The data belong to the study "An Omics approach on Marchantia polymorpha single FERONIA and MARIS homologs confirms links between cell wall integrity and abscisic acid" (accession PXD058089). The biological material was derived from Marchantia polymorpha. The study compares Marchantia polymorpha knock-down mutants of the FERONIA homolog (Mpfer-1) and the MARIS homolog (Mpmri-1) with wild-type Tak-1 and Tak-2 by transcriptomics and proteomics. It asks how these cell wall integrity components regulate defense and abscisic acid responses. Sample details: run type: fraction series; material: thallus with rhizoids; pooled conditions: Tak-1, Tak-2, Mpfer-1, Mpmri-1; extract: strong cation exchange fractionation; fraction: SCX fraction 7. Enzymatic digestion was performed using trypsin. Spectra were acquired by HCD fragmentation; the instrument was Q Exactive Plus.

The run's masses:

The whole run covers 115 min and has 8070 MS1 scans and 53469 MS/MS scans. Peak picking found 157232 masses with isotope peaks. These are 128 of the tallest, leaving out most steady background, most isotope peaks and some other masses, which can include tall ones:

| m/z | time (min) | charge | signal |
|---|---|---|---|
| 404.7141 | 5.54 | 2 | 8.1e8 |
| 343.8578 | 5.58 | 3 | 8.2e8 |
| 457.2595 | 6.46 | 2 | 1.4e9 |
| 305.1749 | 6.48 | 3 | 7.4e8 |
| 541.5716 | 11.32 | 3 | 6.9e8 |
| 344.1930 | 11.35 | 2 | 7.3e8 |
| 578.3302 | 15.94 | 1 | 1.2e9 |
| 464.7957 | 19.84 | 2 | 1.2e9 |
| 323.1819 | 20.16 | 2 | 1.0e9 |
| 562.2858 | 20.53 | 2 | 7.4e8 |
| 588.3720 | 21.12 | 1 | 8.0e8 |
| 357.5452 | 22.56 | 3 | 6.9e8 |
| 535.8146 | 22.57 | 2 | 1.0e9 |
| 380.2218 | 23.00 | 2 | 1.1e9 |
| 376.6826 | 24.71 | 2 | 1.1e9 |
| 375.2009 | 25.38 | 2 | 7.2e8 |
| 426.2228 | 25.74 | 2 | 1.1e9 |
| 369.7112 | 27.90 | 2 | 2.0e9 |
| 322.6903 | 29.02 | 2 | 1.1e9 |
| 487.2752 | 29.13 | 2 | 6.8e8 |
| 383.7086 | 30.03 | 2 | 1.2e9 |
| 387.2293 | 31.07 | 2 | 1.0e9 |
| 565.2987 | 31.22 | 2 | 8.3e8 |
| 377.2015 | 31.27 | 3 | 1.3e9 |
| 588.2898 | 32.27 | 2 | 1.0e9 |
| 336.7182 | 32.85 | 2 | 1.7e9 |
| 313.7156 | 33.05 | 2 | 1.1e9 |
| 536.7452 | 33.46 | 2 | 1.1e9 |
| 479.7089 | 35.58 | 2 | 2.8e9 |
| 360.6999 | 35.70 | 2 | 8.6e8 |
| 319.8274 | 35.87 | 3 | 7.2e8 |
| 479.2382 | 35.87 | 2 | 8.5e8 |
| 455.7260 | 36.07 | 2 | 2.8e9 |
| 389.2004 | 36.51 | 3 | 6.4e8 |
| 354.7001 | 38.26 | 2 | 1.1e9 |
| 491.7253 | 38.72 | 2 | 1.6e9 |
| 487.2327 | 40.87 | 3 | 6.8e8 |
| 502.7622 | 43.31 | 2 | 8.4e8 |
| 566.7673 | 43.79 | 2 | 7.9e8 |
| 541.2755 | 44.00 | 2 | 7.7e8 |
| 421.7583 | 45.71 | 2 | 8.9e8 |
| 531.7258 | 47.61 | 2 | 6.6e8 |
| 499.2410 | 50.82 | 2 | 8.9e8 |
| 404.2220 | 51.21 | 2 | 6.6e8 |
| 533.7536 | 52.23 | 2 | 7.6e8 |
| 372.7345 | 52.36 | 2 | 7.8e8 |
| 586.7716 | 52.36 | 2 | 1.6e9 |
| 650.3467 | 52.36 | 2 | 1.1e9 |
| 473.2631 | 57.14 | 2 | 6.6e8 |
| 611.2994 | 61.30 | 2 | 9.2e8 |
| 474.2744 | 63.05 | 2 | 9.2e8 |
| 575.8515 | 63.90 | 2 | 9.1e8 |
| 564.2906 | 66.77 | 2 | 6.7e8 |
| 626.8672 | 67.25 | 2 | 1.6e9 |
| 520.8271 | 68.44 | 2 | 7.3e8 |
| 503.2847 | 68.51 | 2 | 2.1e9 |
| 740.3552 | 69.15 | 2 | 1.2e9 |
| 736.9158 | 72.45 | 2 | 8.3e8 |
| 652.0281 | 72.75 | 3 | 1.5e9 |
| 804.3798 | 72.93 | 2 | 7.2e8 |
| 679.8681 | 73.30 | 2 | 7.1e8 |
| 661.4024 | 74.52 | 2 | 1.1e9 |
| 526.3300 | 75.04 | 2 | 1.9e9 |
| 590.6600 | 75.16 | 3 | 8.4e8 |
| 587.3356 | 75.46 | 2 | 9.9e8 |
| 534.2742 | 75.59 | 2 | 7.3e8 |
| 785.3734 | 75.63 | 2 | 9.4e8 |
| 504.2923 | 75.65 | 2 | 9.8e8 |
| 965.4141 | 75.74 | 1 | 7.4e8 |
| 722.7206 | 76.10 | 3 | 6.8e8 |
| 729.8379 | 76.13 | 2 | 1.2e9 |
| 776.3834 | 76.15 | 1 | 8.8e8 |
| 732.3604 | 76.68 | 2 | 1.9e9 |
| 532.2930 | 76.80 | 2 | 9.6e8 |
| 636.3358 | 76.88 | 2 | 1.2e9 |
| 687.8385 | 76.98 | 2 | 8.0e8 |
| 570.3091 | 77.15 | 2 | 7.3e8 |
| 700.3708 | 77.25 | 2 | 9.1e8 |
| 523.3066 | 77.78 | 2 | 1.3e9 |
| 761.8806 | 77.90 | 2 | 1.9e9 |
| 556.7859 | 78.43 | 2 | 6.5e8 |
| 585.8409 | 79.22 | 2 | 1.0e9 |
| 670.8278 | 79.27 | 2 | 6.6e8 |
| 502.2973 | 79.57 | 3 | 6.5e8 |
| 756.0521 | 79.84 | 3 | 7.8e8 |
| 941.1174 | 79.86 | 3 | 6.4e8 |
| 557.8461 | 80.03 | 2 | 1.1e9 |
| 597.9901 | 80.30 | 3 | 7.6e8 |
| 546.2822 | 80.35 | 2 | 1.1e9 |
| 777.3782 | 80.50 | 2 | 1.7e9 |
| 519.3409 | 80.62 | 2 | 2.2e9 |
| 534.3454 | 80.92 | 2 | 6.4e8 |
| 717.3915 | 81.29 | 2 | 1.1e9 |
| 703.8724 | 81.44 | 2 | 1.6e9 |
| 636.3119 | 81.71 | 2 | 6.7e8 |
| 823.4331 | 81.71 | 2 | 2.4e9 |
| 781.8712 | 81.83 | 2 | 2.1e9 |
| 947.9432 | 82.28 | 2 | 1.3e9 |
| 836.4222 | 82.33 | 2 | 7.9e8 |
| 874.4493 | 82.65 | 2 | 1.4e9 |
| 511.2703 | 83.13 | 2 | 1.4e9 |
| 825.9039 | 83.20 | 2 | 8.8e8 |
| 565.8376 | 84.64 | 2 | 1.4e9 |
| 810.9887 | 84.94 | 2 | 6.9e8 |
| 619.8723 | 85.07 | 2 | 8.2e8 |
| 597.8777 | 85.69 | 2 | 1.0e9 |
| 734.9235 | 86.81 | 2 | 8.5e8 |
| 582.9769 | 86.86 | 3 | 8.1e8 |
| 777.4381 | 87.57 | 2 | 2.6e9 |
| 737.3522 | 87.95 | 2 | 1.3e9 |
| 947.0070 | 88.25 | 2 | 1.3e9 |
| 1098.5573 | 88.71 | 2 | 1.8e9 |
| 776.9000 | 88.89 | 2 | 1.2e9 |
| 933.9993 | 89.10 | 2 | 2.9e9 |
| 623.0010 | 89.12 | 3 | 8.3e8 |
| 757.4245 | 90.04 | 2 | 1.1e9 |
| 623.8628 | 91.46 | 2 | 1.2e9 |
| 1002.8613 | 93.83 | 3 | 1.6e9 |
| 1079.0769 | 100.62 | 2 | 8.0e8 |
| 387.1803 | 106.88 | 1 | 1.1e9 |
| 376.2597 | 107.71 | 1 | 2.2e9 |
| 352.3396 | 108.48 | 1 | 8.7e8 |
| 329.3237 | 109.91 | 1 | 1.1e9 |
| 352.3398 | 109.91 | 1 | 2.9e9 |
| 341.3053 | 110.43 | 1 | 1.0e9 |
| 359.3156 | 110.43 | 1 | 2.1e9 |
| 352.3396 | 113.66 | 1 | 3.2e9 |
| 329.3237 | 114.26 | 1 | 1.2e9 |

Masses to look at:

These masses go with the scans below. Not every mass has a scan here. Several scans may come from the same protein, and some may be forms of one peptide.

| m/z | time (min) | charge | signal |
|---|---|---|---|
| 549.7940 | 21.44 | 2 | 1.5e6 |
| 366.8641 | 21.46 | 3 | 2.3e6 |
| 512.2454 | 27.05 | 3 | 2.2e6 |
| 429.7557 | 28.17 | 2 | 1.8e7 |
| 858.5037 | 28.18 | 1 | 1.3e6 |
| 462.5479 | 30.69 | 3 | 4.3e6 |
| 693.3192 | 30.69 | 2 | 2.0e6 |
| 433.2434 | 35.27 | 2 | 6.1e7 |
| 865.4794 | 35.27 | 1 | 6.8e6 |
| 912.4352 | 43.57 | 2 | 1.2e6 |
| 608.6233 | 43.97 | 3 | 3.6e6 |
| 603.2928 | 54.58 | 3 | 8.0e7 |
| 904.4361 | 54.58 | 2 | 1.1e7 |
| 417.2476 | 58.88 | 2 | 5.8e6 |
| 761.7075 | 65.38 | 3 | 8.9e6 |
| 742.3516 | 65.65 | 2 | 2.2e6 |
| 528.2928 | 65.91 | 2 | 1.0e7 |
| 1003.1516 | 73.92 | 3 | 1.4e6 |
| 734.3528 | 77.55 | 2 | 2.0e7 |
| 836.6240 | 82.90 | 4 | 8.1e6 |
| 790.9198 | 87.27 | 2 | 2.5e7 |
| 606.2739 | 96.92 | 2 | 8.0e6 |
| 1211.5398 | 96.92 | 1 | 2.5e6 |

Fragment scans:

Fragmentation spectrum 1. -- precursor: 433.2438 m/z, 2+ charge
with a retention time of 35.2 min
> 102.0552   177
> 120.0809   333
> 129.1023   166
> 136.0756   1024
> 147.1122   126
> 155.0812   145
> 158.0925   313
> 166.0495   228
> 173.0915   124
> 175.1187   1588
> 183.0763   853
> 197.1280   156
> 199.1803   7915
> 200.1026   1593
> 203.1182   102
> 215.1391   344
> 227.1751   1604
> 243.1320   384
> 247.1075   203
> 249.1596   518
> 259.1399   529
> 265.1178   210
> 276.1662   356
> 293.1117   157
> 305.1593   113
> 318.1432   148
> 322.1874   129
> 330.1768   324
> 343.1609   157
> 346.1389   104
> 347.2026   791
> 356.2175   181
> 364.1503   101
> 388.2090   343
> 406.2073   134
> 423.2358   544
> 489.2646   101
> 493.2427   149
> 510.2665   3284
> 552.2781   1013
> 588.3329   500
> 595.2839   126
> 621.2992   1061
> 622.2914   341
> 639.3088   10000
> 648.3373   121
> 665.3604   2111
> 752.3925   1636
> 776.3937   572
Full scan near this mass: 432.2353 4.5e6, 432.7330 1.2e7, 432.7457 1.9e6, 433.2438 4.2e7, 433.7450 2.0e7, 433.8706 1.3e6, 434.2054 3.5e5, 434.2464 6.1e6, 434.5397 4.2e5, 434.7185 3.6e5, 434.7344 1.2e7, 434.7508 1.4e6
Leading candidate: LIEYATR
How sure: 0.99
Also possible: nothing close
From: Acetyl-coenzyme A carboxylase carboxyl transferase subunit beta, chloroplastic (accD, P12217)
Peaks accounted for: 102.0552 -> E immonium, 136.0756 -> Y immonium, 155.0812 -> internal-AT-H2O, 158.0925 -> y1-NH3, 173.0915 -> internal-AT, 175.1187 -> y1, 199.1803 -> a2, 215.1391 -> internal-IE-CO, 227.1751 -> b2, 243.1320 -> internal-IE, 259.1399 -> y2-NH3, 265.1178 -> internal-EY-CO, 276.1662 -> y2, 293.1117 -> internal-EY, 330.1768 -> y3-NH3, 346.1389 -> internal-EYA-H2O, 347.2026 -> y3, 356.2175 -> b3, 364.1503 -> internal-EYA, 493.2427 -> y4-NH3, 510.2665 -> y4, 621.2992 -> y5-H2O, 639.3088 -> y5, 752.3925 -> y6

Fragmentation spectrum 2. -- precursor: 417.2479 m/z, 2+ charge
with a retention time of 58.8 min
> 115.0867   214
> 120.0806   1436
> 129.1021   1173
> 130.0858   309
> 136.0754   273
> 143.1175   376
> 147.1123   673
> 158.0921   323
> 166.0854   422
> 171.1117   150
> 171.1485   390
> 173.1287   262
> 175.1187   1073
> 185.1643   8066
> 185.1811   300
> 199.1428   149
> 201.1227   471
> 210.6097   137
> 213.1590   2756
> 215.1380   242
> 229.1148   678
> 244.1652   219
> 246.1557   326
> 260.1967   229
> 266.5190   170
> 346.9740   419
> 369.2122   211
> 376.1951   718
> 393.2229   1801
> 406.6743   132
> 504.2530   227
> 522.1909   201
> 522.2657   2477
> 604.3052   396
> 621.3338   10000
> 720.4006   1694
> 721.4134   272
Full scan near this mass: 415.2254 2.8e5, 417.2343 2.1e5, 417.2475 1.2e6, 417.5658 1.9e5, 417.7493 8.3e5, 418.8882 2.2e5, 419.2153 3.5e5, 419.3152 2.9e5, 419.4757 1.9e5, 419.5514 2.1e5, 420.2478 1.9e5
Leading candidate: LVVEFAR
How sure: 0.99
Also possible: nothing close
From: Uncharacterized protein (Mp_6g01120, A0AAF6BMA4)
Peaks accounted for: 120.0806 -> F immonium, 158.0921 -> y1-NH3, 171.1485 -> internal-VV-CO, 175.1187 -> y1, 185.1643 -> a2, 199.1428 -> internal-VV, 213.1590 -> b2, 246.1557 -> y2, 376.1951 -> y3-NH3, 393.2229 -> y3, 504.2530 -> y4-H2O, 522.2657 -> y4, 604.3052 -> y5-NH3, 621.3338 -> y5, 720.4006 -> y6

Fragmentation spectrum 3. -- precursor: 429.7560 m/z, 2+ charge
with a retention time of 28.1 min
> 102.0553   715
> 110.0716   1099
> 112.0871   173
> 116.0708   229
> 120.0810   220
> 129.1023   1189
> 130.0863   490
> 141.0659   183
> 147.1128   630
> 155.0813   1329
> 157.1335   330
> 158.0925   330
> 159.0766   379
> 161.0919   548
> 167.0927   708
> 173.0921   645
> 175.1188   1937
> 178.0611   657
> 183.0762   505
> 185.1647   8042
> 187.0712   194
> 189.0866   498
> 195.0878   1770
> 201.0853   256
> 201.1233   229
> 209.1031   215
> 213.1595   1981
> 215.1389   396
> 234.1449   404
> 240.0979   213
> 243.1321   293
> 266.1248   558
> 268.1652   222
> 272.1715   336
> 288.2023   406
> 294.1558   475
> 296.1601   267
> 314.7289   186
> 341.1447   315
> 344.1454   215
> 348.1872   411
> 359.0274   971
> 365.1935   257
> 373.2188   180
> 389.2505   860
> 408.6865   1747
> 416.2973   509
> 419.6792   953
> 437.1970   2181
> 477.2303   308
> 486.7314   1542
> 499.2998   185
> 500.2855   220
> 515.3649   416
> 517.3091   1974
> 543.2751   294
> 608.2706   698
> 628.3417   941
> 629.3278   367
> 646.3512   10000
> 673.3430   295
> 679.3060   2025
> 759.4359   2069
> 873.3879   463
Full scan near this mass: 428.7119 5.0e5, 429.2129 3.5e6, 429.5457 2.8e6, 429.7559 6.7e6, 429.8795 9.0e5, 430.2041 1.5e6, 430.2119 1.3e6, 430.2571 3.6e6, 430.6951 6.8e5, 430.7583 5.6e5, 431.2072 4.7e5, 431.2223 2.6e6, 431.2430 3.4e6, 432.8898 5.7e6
Leading candidate: VIEQTLR
How sure: 0.99
Also possible: nothing close
From: Acetyl-coenzyme A carboxylase carboxyl transferase subunit beta, chloroplastic (accD, P12217)
Peaks accounted for: 102.0553 -> E immonium, 112.0871 -> R-NH3 immonium, 158.0925 -> y1-NH3, 175.1188 -> y1, 185.1647 -> a2, 213.1595 -> b2, 215.1389 -> internal-TL, 243.1321 -> internal-IE, 288.2023 -> y2, 389.2505 -> y3, 499.2998 -> y4-H2O, 500.2855 -> y4-NH3, 517.3091 -> y4, 628.3417 -> y5-H2O, 629.3278 -> y5-NH3, 646.3512 -> y5, 759.4359 -> y6

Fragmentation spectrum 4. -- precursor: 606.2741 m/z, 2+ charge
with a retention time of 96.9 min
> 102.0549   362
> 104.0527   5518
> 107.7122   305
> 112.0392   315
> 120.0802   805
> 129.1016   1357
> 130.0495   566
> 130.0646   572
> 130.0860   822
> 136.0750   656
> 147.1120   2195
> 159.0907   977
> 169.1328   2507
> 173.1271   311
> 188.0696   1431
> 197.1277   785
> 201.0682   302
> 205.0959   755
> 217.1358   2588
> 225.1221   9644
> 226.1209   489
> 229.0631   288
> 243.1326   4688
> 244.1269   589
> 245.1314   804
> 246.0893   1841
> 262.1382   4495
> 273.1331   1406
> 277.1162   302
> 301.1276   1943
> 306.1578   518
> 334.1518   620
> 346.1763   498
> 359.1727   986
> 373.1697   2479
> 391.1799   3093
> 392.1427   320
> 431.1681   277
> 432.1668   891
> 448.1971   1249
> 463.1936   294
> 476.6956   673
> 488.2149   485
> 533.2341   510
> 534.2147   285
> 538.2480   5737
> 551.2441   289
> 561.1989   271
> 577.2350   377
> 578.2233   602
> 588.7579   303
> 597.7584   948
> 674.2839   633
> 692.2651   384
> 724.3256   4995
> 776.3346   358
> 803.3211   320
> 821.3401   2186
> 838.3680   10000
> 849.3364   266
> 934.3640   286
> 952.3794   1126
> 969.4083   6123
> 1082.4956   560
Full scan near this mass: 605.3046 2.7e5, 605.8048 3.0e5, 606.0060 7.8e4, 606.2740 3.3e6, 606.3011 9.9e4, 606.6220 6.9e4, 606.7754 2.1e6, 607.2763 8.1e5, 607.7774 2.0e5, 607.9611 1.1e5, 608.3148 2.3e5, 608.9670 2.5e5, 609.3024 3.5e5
Leading candidate: [+42.0106]-SLMNWFEDK
How sure: 0.99
Also possible: nothing close
From: Acetyl-coenzyme A carboxylase carboxyl transferase subunit beta, chloroplastic (accD, P12217)
Peaks accounted for: 102.0549 -> a1, 104.0527 -> M immonium, 120.0802 -> F immonium, 129.1016 -> y1-H2O, 130.0495 -> b1, 130.0860 -> y1-NH3, 147.1120 -> y1, 159.0907 -> W immonium, 217.1358 -> internal-LM-CO, 225.1221 -> b2-H2O, 243.1326 -> b2, 244.1269 -> y2-H2O, 245.1314 -> internal-LM, 246.0893 -> internal-MN, 262.1382 -> y2, 273.1331 -> internal-NW-CO, 277.1162 -> internal-FE, 301.1276 -> internal-NW, 306.1578 -> internal-WF-CO, 334.1518 -> internal-WF, 346.1763 -> a3, 359.1727 -> internal-LMN, 373.1697 -> y3-H2O, 391.1799 -> y3, 392.1427 -> internal-FED, 432.1668 -> internal-MNW, 448.1971 -> internal-NWF, 463.1936 -> internal-WFE, 476.6956 -> y7-NH3^2, 488.2149 -> b4, 533.2341 -> y8-NH3^2, 538.2480 -> y4, 577.2350 -> internal-NWFE, 578.2233 -> internal-WFED, 597.7584 -> parent-NH3^2, 724.3256 -> y5, 821.3401 -> y6-NH3, 838.3680 -> y6, 952.3794 -> y7-NH3, 969.4083 -> y7, 1082.4956 -> y8

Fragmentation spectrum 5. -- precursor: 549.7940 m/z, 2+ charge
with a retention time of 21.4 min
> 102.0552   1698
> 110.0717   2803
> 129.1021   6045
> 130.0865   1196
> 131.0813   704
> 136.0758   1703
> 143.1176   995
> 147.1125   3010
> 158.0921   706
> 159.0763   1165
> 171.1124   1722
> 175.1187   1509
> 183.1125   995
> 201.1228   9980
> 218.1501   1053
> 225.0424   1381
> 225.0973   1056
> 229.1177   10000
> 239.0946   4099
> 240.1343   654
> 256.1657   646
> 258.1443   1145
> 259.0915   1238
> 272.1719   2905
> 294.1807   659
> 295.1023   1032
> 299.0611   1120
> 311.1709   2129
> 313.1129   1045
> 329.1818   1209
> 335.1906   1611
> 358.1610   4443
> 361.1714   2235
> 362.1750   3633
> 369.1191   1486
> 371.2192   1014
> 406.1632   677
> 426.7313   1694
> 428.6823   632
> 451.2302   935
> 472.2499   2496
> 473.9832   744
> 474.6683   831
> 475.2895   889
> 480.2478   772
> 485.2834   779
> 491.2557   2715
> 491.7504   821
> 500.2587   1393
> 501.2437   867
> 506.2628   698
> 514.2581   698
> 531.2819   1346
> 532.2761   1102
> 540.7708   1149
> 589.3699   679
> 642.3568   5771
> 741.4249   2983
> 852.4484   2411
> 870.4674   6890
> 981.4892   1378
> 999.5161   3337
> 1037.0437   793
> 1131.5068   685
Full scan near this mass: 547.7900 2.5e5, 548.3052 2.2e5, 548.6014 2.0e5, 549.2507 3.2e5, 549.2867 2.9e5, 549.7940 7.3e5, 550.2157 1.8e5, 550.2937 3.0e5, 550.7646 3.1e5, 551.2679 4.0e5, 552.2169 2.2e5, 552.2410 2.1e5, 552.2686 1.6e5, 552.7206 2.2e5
Leading candidate: VEEVGLHSTK
How sure: 0.99
Also possible: nothing close
From: Mechanosensitive ion channel MscS domain-containing protein (Mp_1g16810, A0AAF6AQZ7)
Peaks accounted for: 102.0552 -> E immonium, 110.0717 -> H immonium, 129.1021 -> y1-H2O, 130.0865 -> y1-NH3, 143.1176 -> internal-GL-CO, 147.1125 -> y1, 171.1124 -> internal-GL, 201.1228 -> a2, 225.0973 -> internal-HS, 229.1177 -> b2, 259.0915 -> internal-EE, 335.1906 -> y3, 358.1610 -> b3, 371.2192 -> y7^2, 426.7313 -> y8-H2O^2, 472.2499 -> y4, 491.2557 -> y9-H2O^2, 491.7504 -> y9-NH3^2, 500.2587 -> y9^2, 642.3568 -> y6, 741.4249 -> y7, 852.4484 -> y8-H2O, 870.4674 -> y8, 981.4892 -> y9-H2O, 999.5161 -> y9

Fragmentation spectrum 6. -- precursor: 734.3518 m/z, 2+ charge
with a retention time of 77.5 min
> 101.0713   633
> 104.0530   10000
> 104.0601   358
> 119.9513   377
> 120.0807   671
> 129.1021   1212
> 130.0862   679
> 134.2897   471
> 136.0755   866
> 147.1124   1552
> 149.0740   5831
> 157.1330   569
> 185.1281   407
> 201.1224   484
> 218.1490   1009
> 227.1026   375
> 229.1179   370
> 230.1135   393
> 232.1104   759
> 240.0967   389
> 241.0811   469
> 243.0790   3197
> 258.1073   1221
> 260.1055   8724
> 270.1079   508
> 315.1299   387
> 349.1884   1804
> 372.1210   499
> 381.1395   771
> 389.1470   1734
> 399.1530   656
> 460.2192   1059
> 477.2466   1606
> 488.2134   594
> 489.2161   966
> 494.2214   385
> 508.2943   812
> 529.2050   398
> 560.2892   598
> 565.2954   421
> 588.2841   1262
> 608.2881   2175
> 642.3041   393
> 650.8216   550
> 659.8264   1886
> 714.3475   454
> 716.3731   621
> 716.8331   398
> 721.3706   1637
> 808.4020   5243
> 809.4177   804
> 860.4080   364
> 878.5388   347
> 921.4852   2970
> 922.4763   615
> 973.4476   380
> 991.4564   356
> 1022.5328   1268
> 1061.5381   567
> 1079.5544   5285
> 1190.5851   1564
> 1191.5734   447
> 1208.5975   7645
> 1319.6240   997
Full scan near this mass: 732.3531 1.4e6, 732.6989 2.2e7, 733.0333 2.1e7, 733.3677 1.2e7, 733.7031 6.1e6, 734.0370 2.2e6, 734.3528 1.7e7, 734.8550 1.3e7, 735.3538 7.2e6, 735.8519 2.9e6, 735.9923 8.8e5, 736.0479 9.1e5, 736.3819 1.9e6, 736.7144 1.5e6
Leading candidate: MQEGTLSLMQMAK
How sure: 0.99
Also possible: nothing close
From: Acetyl-coenzyme A carboxylase carboxyl transferase subunit beta, chloroplastic (accD, P12217)
Peaks accounted for: 101.0713 -> Q immonium, 104.0530 -> M immonium, 129.1021 -> y1-H2O, 130.0862 -> y1-NH3, 147.1124 -> y1, 201.1224 -> y2-NH3, 218.1490 -> y2, 230.1135 -> internal-QE-CO, 232.1104 -> a2, 240.0967 -> internal-QE-H2O, 243.0790 -> b2-NH3, 258.1073 -> internal-QE, 260.1055 -> b2, 315.1299 -> internal-QEG, 349.1884 -> y3, 372.1210 -> b3-NH3, 389.1470 -> b3, 460.2192 -> y4-NH3, 477.2466 -> y4, 529.2050 -> b5-H2O, 608.2881 -> y5, 659.8264 -> y12-H2O^2, 721.3706 -> y6, 808.4020 -> y7, 860.4080 -> b8, 921.4852 -> y8, 973.4476 -> b9-H2O, 991.4564 -> b9, 1022.5328 -> y9, 1061.5381 -> y10-H2O, 1079.5544 -> y10, 1190.5851 -> y11-H2O, 1191.5734 -> y11-NH3, 1208.5975 -> y11, 1319.6240 -> y12-NH3

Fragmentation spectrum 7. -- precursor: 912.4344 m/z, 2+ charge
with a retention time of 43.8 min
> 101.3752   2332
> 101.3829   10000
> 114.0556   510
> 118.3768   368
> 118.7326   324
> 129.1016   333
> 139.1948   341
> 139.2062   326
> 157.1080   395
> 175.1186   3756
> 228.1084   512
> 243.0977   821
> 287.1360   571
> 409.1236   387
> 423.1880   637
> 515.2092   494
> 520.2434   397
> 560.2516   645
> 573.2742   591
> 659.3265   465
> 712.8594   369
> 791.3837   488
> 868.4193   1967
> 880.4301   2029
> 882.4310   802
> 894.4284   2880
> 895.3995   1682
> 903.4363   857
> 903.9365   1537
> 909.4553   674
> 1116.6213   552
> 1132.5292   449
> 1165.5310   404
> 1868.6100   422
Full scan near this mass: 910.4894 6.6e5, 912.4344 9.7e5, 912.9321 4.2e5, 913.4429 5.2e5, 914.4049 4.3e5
Leading candidate: [+42.0106]-AESQGEATVHIVHM[+15.9949]EK
How sure: 0.90
Also possible: nothing close
From: Inhibitor I9 domain-containing protein (AXG93_1298s1090, A0A176VZ66)
Peaks accounted for: 114.0556 -> b1, 129.1016 -> y1-H2O, 243.0977 -> b2, 423.1880 -> y3, 515.2092 -> b5, 560.2516 -> y4, 659.3265 -> y5, 791.3837 -> y14^2, 880.4301 -> parent-CH4SO^2, 903.4363 -> parent-H2O^2, 903.9365 -> parent-NH3^2, 909.4553 -> y7, 1116.6213 -> y10-CH4SO, 1165.5310 -> b11

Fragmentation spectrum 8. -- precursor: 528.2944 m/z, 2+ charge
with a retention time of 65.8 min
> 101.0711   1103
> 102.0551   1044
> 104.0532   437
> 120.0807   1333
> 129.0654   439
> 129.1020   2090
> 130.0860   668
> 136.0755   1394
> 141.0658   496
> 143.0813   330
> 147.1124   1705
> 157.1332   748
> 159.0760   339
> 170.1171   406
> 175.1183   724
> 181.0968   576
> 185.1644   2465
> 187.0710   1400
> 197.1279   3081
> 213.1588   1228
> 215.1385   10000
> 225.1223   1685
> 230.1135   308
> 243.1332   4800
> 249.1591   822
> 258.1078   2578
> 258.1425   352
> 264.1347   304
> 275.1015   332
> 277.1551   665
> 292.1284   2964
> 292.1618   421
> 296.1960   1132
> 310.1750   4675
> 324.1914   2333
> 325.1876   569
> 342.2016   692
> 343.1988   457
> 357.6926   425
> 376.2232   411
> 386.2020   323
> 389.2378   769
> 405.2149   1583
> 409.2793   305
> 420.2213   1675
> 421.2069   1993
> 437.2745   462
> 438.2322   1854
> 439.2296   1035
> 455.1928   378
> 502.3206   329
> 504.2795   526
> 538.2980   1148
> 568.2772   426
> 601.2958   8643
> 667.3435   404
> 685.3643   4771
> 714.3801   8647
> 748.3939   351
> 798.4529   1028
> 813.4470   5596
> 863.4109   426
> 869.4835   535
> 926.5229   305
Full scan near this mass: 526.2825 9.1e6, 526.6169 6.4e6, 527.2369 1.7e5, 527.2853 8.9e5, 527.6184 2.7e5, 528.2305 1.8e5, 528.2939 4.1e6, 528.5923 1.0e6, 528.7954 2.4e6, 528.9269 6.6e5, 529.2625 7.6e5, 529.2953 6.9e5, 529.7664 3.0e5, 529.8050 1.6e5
Leading candidate: ELVLYQYK
How sure: 0.99
Also possible: nothing close
From: Inhibitor I9 domain-containing protein (AXG93_1298s1090, A0A176VZ66)
Peaks accounted for: 101.0711 -> Q immonium, 102.0551 -> a1, 129.1020 -> y1-H2O, 130.0860 -> y1-NH3, 136.0755 -> Y immonium, 147.1124 -> y1, 185.1644 -> internal-LV-CO, 213.1588 -> internal-LV, 215.1385 -> a2, 225.1223 -> b2-H2O, 243.1332 -> b2, 249.1591 -> internal-LY-CO, 264.1347 -> internal-YQ-CO, 277.1551 -> internal-LY, 292.1284 -> internal-YQ, 292.1618 -> y2-H2O, 310.1750 -> y2, 324.1914 -> b3-H2O, 342.2016 -> b3, 357.6926 -> y5^2, 376.2232 -> internal-VLY, 405.2149 -> internal-LYQ, 420.2213 -> y3-H2O, 421.2069 -> y3-NH3, 437.2745 -> b4-H2O, 438.2322 -> y3, 455.1928 -> internal-YQY, 504.2795 -> internal-VLYQ, 568.2772 -> internal-LYQY, 601.2958 -> y4, 714.3801 -> y5, 813.4470 -> y6, 926.5229 -> y7
Looks chimeric with: KAADFSTDDMILEK (3+, m/z 528.59): 386.2020 -> b4, 389.2378 -> y3, 502.3206 -> y4, 863.4109 -> y7

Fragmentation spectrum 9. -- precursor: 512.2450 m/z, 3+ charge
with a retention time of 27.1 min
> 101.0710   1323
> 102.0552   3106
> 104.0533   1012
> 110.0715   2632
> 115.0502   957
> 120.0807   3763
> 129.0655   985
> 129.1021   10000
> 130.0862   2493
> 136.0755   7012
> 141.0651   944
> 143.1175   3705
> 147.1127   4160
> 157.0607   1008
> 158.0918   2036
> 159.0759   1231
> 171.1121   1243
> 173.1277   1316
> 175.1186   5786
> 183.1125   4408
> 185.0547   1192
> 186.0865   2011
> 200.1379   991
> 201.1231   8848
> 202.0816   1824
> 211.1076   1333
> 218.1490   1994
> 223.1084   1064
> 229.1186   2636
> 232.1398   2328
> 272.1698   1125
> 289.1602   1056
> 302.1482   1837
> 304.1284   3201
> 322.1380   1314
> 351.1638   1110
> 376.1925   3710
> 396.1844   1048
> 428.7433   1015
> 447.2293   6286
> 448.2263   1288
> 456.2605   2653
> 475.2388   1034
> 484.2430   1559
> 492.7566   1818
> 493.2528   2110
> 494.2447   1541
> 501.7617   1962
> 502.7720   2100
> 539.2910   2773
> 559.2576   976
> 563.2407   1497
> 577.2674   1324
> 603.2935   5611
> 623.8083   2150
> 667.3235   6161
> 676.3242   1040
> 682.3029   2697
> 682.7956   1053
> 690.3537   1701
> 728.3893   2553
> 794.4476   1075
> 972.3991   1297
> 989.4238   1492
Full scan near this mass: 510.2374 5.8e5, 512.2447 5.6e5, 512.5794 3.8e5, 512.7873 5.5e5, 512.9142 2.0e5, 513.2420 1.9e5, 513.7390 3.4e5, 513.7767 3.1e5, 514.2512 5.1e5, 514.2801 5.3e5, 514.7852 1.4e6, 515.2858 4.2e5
Leading candidate: SNSGDRDLSGVASGGR
How sure: 0.99
Also possible: nothing close
From: G-patch domain-containing protein (AXG93_115s1430, A0A176W6V7)
Peaks accounted for: 158.0918 -> y1-NH3, 175.1186 -> y1, 185.0547 -> b2-NH3, 202.0816 -> b2, 232.1398 -> y2, 289.1602 -> y3, 376.1925 -> y4, 447.2293 -> y5, 623.8083 -> y13^2, 667.3235 -> y14^2, 690.3537 -> y8, 972.3991 -> b10-NH3, 989.4238 -> b10

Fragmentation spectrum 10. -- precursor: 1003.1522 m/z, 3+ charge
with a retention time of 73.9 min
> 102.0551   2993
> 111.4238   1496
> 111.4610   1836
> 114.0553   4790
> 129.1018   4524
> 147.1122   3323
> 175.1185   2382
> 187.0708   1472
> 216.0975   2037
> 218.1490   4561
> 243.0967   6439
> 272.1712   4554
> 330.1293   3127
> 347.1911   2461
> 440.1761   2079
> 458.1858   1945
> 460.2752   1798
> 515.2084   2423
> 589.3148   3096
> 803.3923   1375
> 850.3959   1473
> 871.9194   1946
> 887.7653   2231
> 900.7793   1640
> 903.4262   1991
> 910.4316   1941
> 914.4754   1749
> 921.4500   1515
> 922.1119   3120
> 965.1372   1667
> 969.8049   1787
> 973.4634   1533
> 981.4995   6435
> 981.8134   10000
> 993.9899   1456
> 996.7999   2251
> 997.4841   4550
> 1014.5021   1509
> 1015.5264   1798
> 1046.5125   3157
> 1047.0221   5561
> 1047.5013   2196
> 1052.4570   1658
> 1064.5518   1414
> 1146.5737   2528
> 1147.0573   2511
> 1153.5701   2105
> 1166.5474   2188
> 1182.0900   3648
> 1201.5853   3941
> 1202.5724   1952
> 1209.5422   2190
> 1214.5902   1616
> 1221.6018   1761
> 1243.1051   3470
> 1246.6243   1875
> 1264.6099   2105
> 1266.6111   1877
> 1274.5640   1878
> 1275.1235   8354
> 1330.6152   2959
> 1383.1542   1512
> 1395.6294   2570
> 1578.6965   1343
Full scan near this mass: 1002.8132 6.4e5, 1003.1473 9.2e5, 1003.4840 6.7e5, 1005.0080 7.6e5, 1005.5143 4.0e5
Leading candidate: [+43.0058]-AESQGEATVHIVHM[+15.9949]EKGETPLDEIEAK
How sure: 0.35
Also possible: something unlisted 0.65
From: Inhibitor I9 domain-containing protein (AXG93_1298s1090, A0A176VZ66), if the peptide is right
Peaks accounted for: 102.0551 -> E immonium, 129.1018 -> y1-H2O, 147.1122 -> y1, 216.0975 -> a2, 218.1490 -> y2, 347.1911 -> y3, 460.2752 -> y4, 589.3148 -> y5, 803.3923 -> y14^2, 871.9194 -> y15^2, 914.4754 -> y8, 921.4500 -> y16^2, 922.1119 -> y25^3, 981.8134 -> parent-CH4SO^3, 997.4841 -> parent-NH3^3, 1015.5264 -> y9, 1046.5125 -> y18^2, 1047.0221 -> y18^2 M+1, 1146.5737 -> y20^2, 1166.5474 -> b11, 1182.0900 -> y21^2, 1201.5853 -> y11, 1246.6243 -> y22^2, 1266.6111 -> y23-NH3^2, 1274.5640 -> b23^2, 1275.1235 -> y23^2, 1395.6294 -> b25^2

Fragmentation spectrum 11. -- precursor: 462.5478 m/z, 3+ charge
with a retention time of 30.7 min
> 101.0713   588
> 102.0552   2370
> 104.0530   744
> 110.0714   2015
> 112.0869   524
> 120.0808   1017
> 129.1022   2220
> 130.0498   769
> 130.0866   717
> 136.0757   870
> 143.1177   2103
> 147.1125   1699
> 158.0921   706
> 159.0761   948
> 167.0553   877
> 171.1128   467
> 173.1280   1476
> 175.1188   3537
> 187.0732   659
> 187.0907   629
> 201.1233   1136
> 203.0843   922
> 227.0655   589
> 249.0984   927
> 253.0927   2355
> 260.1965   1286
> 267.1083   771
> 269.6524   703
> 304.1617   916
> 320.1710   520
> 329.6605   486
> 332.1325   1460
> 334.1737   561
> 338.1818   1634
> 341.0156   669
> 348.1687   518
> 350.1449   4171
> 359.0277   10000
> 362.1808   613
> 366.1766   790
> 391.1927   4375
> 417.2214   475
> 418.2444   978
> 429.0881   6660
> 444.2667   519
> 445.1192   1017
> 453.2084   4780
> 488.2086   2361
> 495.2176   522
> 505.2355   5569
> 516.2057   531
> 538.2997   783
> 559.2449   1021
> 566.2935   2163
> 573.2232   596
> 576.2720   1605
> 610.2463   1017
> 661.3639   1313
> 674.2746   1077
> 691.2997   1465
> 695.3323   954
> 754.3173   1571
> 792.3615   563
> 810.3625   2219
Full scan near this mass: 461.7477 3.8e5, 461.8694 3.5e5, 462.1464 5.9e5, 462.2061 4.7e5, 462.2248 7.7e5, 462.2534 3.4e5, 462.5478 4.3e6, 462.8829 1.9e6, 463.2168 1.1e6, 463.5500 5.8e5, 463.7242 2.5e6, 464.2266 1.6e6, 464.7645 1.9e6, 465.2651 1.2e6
Leading candidate: SIHDIEDANSER
How sure: 0.99
Also possible: nothing close
From: RING-type domain-containing protein (AXG93_509s1360, A0A176WAH3)
Peaks accounted for: 102.0552 -> E immonium, 110.0714 -> H immonium, 112.0869 -> R-NH3 immonium, 158.0921 -> y1-NH3, 159.0761 -> internal-DA-CO, 173.1280 -> a2, 175.1188 -> y1, 187.0732 -> internal-DA, 201.1233 -> b2, 253.0927 -> internal-HD, 304.1617 -> y2, 320.1710 -> b3-H2O, 338.1818 -> b3, 348.1687 -> b6^2, 366.1766 -> internal-IHD, 391.1927 -> y3, 453.2084 -> b4, 488.2086 -> y4-NH3, 495.2176 -> internal-HDIE, 505.2355 -> y4, 538.2997 -> a5, 559.2449 -> y5-NH3, 566.2935 -> b5, 576.2720 -> y5, 674.2746 -> y6-NH3, 691.2997 -> y6, 695.3323 -> b6, 810.3625 -> b7

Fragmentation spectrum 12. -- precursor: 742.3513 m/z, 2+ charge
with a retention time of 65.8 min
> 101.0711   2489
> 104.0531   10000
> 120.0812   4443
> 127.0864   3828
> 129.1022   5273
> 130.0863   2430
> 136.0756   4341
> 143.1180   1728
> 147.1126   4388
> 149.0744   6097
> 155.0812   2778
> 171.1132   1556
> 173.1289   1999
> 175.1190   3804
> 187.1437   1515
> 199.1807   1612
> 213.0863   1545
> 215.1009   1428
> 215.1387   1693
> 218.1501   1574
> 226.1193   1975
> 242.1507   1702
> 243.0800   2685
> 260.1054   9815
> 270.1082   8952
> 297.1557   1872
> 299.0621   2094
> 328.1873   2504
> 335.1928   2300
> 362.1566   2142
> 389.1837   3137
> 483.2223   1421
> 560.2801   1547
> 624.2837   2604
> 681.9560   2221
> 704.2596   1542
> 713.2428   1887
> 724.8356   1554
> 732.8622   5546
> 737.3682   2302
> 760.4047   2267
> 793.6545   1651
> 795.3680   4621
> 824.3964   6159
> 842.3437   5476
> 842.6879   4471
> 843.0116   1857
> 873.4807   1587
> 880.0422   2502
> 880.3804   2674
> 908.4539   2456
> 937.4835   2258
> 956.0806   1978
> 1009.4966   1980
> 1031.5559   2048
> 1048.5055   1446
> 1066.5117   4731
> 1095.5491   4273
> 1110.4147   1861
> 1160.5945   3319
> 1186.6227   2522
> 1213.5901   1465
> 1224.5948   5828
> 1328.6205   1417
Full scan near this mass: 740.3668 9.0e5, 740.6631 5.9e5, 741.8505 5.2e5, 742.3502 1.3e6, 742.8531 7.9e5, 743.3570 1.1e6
Relative to scan 6, this peptide measures about 16.00 Da heavier. Recurring here: scan 6's b2, y1 and y2. Shifted by that mass: scan 6's y5 to 624.2837, y6 to 737.3682, y7 to 824.3964, y8 to 937.4835, y10 to 1095.5491.
Leading candidate: MQEGTLSLM[+15.9949]QMAK
How sure: 0.60
Also possible: MQEGTLSLMQM[+15.9949]AK 0.40
Same sequence; the site is what is uncertain.
From: Acetyl-coenzyme A carboxylase carboxyl transferase subunit beta, chloroplastic (accD, P12217)
Fragments explained for the first candidate: 101.0711 -> Q immonium, 104.0531 -> M immonium, 129.1022 -> y1-H2O, 130.0863 -> y1-NH3, 147.1126 -> y1, 218.1501 -> y2, 243.0800 -> b2-NH3, 260.1054 -> b2, 389.1837 -> internal-LM[+15.9949]Q, 624.2837 -> y5, 737.3682 -> y6, 760.4047 -> y7-CH4SO, 824.3964 -> y7, 873.4807 -> y8-CH4SO, 937.4835 -> y8, 1031.5559 -> y10-CH4SO, 1095.5491 -> y10, 1160.5945 -> y11-CH4SO, 1224.5948 -> y11

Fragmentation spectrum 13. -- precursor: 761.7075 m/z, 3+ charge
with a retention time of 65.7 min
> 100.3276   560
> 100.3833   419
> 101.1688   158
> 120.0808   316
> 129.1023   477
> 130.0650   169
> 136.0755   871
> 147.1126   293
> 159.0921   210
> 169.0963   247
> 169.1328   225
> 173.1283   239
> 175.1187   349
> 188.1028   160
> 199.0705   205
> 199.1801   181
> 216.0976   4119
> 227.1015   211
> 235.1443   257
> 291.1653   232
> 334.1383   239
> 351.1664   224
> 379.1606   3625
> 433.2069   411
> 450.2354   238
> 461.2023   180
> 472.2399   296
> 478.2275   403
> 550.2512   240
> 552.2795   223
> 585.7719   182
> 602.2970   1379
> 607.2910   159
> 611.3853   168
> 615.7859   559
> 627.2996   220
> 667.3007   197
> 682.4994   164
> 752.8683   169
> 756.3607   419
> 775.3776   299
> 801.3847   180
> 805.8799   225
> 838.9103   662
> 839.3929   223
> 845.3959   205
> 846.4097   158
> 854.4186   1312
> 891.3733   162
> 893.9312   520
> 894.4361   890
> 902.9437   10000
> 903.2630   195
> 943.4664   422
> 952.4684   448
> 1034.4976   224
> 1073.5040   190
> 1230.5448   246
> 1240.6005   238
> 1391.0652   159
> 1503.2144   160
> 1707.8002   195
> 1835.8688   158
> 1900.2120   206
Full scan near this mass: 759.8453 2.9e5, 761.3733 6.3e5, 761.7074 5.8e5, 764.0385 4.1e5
Leading candidate: no confident match

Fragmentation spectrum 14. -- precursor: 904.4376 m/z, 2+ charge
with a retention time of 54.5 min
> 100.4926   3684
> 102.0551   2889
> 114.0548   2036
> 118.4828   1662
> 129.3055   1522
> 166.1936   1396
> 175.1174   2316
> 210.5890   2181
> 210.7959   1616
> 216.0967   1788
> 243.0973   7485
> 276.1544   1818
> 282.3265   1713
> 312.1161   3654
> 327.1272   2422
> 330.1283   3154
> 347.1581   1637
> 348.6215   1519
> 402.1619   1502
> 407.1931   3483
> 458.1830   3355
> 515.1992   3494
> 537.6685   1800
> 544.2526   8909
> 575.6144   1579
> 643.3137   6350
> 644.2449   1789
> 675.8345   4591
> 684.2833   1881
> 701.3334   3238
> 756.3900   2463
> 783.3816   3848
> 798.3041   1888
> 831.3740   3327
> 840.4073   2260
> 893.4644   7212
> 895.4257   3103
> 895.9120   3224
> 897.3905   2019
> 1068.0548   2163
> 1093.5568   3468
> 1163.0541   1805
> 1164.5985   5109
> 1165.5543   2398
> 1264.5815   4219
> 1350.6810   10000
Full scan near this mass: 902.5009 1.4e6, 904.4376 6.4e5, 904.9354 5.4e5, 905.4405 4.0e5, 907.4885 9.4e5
Relative to scan 7, the neutral mass is about 15.99 Da lighter. Recurring here: scan 7's b1, b2, b5 and b11. Moved by the same mass, divided by the ion's charge: that scan's y3 to 407.1931, y4 to 544.2526, y7 to 893.4644, y14^2 to 783.3816.
Leading candidate: [+42.0106]-AESQGEATVHIVHMEK
How sure: 0.99
Also possible: nothing close
From: Inhibitor I9 domain-containing protein (AXG93_1298s1090, A0A176VZ66)
Peaks accounted for: 102.0551 -> E immonium, 114.0548 -> b1, 216.0967 -> internal-SQ, 243.0973 -> b2, 276.1544 -> y2, 312.1161 -> b3-H2O, 330.1283 -> b3, 402.1619 -> internal-ESQG, 407.1931 -> y3, 458.1830 -> b4, 515.1992 -> b5, 544.2526 -> y4, 643.3137 -> y5, 644.2449 -> b6, 675.8345 -> y12^2, 701.3334 -> b13^2, 756.3900 -> y6, 783.3816 -> y14^2, 831.3740 -> b15^2, 893.4644 -> y7, 895.4257 -> parent-H2O^2, 895.9120 -> parent-NH3^2, 897.3905 -> b9-H2O, 1093.5568 -> y9, 1164.5985 -> y10, 1165.5543 -> b11, 1350.6810 -> y12

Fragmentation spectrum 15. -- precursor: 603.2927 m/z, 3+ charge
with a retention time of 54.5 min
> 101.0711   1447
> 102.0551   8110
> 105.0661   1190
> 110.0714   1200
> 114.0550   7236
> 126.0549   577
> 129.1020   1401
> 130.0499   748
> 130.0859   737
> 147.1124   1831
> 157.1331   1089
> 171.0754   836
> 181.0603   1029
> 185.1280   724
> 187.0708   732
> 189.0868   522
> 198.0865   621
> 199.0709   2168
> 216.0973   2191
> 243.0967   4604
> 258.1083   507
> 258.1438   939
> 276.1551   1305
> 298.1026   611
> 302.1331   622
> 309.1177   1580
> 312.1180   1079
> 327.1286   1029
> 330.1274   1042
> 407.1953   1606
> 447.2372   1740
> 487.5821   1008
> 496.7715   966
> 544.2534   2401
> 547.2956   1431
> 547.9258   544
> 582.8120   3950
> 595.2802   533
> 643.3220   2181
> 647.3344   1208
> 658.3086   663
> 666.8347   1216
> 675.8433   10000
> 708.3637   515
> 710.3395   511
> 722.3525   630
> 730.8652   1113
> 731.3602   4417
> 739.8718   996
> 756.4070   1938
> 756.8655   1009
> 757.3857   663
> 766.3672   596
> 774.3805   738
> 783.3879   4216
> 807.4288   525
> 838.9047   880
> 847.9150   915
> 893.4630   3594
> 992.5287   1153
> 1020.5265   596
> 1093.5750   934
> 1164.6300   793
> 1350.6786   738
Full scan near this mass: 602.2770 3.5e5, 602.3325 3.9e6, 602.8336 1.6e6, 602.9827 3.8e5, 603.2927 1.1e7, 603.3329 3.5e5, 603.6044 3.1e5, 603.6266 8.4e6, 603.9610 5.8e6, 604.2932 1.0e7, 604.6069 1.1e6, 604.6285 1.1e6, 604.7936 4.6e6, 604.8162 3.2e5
Same neutral mass as scan 14, at another charge and at about the same time. Recurring here: scan 14's y4, y5, y6, y7, y9, y12, y12^2 and y14^2.
Leading candidate: [+42.0106]-AESQGEATVHIVHMEK
How sure: 0.99
Also possible: nothing close
From: Inhibitor I9 domain-containing protein (AXG93_1298s1090, A0A176VZ66)
Peaks accounted for: 101.0711 -> Q immonium, 102.0551 -> E immonium, 110.0714 -> H immonium, 114.0550 -> b1, 129.1020 -> y1-H2O, 130.0859 -> y1-NH3, 147.1124 -> y1, 187.0708 -> internal-GE, 198.0865 -> internal-SQ-H2O, 216.0973 -> internal-SQ, 243.0967 -> b2, 258.1083 -> internal-GEA, 258.1438 -> y2-H2O, 276.1551 -> y2, 302.1331 -> a3, 312.1180 -> b3-H2O, 330.1274 -> b3, 407.1953 -> y3, 447.2372 -> y7^2, 496.7715 -> y8^2, 544.2534 -> y4, 547.2956 -> y9^2, 582.8120 -> y10^2, 643.3220 -> y5, 647.3344 -> y11^2, 666.8347 -> y12-H2O^2, 675.8433 -> y12^2, 730.8652 -> y13-H2O^2, 731.3602 -> y13-NH3^2, 739.8718 -> y13^2, 756.4070 -> y6, 774.3805 -> y14-H2O^2, 783.3879 -> y14^2, 838.9047 -> y15-H2O^2, 847.9150 -> y15^2, 893.4630 -> y7, 992.5287 -> y8, 1093.5750 -> y9, 1350.6786 -> y12

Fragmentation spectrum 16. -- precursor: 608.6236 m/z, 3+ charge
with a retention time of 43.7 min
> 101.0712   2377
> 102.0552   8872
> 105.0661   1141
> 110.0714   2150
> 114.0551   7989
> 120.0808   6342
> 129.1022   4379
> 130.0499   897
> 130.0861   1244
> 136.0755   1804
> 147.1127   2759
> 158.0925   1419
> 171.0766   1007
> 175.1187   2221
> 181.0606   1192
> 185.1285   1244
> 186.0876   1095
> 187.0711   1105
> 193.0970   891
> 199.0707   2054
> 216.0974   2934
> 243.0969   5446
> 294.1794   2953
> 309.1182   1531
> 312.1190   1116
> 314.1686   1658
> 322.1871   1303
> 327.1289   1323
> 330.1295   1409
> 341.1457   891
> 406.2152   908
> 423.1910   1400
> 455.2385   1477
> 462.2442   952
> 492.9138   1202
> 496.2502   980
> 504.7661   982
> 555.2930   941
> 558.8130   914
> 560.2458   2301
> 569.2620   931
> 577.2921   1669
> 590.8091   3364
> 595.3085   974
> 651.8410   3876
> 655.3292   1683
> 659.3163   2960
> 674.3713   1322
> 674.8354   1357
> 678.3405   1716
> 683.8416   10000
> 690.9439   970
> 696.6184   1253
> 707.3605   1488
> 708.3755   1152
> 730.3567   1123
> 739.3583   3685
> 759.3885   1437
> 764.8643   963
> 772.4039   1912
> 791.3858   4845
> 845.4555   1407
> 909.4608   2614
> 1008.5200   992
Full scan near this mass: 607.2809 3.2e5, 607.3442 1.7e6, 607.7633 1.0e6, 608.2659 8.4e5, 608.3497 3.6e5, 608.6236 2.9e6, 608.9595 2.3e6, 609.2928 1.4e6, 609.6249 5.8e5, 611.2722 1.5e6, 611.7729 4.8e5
Same neutral mass as scan 7, at another charge and at about the same time. Recurring here: scan 7's b1, b2, y3, y4, y5, y7 and y14^2.
Leading candidate: [+42.0106]-AESQGEATVHIVHM[+15.9949]EK
How sure: 0.99
Also possible: nothing close
From: Inhibitor I9 domain-containing protein (AXG93_1298s1090, A0A176VZ66)
Peaks accounted for: 101.0712 -> Q immonium, 102.0552 -> E immonium, 110.0714 -> H immonium, 114.0551 -> b1, 129.1022 -> y1-H2O, 130.0861 -> y1-NH3, 147.1127 -> y1, 158.0925 -> internal-QG-CO, 186.0876 -> internal-QG, 187.0711 -> internal-GE, 216.0974 -> internal-SQ, 243.0969 -> b2, 312.1190 -> b3-H2O, 330.1295 -> b3, 423.1910 -> y3, 455.2385 -> y7^2, 496.2502 -> y8-NH3^2, 504.7661 -> y8^2, 555.2930 -> y9^2, 558.8130 -> y10-CH4SO^2, 560.2458 -> y4, 590.8091 -> y10^2, 651.8410 -> y12-CH4SO^2, 655.3292 -> y11^2, 659.3163 -> y5, 674.8354 -> y12-H2O^2, 683.8416 -> y12^2, 739.3583 -> y13-NH3^2, 759.3885 -> y14-CH4SO^2, 772.4039 -> y6, 791.3858 -> y14^2, 845.4555 -> y7-CH4SO, 909.4608 -> y7, 1008.5200 -> y8

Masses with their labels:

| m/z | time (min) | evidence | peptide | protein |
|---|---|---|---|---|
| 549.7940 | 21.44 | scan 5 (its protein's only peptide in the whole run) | VEEVGLHSTK | Mechanosensitive ion channel MscS domain-containing protein (A0AAF6AQZ7) (rests on one peptide) |
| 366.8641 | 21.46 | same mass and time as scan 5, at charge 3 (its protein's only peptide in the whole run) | VEEVGLHSTK | Mechanosensitive ion channel MscS domain-containing protein (A0AAF6AQZ7) (rests on one peptide) |
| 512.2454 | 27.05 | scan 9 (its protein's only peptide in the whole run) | SNSGDRDLSGVASGGR | G-patch domain-containing protein (A0A176W6V7) (rests on one peptide) |
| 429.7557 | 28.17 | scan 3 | VIEQTLR | accD |
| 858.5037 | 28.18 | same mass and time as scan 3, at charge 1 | VIEQTLR | accD |
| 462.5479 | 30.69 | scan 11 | SIHDIEDANSER | RING-type domain-containing protein (A0A176WAH3) |
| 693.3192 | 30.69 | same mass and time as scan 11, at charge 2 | SIHDIEDANSER | RING-type domain-containing protein (A0A176WAH3) |
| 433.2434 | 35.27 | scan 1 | LIEYATR | accD |
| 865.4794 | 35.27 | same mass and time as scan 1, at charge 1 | LIEYATR | accD |
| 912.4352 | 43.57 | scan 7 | [+42.0106]-AESQGEATVHIVHM[+15.9949]EK | Inhibitor I9 domain-containing protein (A0A176VZ66) |
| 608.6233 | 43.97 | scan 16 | [+42.0106]-AESQGEATVHIVHM[+15.9949]EK | Inhibitor I9 domain-containing protein (A0A176VZ66) |
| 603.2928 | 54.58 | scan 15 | [+42.0106]-AESQGEATVHIVHMEK | Inhibitor I9 domain-containing protein (A0A176VZ66) |
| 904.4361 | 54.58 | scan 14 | [+42.0106]-AESQGEATVHIVHMEK | Inhibitor I9 domain-containing protein (A0A176VZ66) |
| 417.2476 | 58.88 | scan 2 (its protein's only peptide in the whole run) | LVVEFAR | Uncharacterized protein (A0AAF6BMA4) (rests on one peptide) |
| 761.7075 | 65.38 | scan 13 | unknown | - |
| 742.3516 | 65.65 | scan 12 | MQEGTLSLM[+15.9949]QMAK (site uncertain) | accD |
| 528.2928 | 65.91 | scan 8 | ELVLYQYK | Inhibitor I9 domain-containing protein (A0A176VZ66) |
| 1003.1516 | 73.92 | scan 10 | [+43.0058]-AESQGEATVHIVHM[+15.9949]EKGETPLDEIEAK (only a guess) | Inhibitor I9 domain-containing protein (A0A176VZ66), if the peptide is right |
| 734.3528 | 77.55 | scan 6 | MQEGTLSLMQMAK | accD |
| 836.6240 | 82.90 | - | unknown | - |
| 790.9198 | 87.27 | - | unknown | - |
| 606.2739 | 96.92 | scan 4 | [+42.0106]-SLMNWFEDK | accD |
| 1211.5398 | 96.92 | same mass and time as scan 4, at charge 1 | [+42.0106]-SLMNWFEDK | accD |

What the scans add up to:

- Scans 1, 3, 4, 6 and 12: 4 peptides of Acetyl-coenzyme A carboxylase carboxyl transferase subunit beta, chloroplastic (accD, P12217). These scans cover residues 2-10, 169-175, 191-203 and 257-263 of its 316 residues.
- Scans 7, 8, 14, 15 and 16: 2 peptides of Inhibitor I9 domain-containing protein (AXG93_1298s1090, A0A176VZ66). These scans cover residues 23-38 and 67-74 of its 130 residues. Scan 10 may belong here too.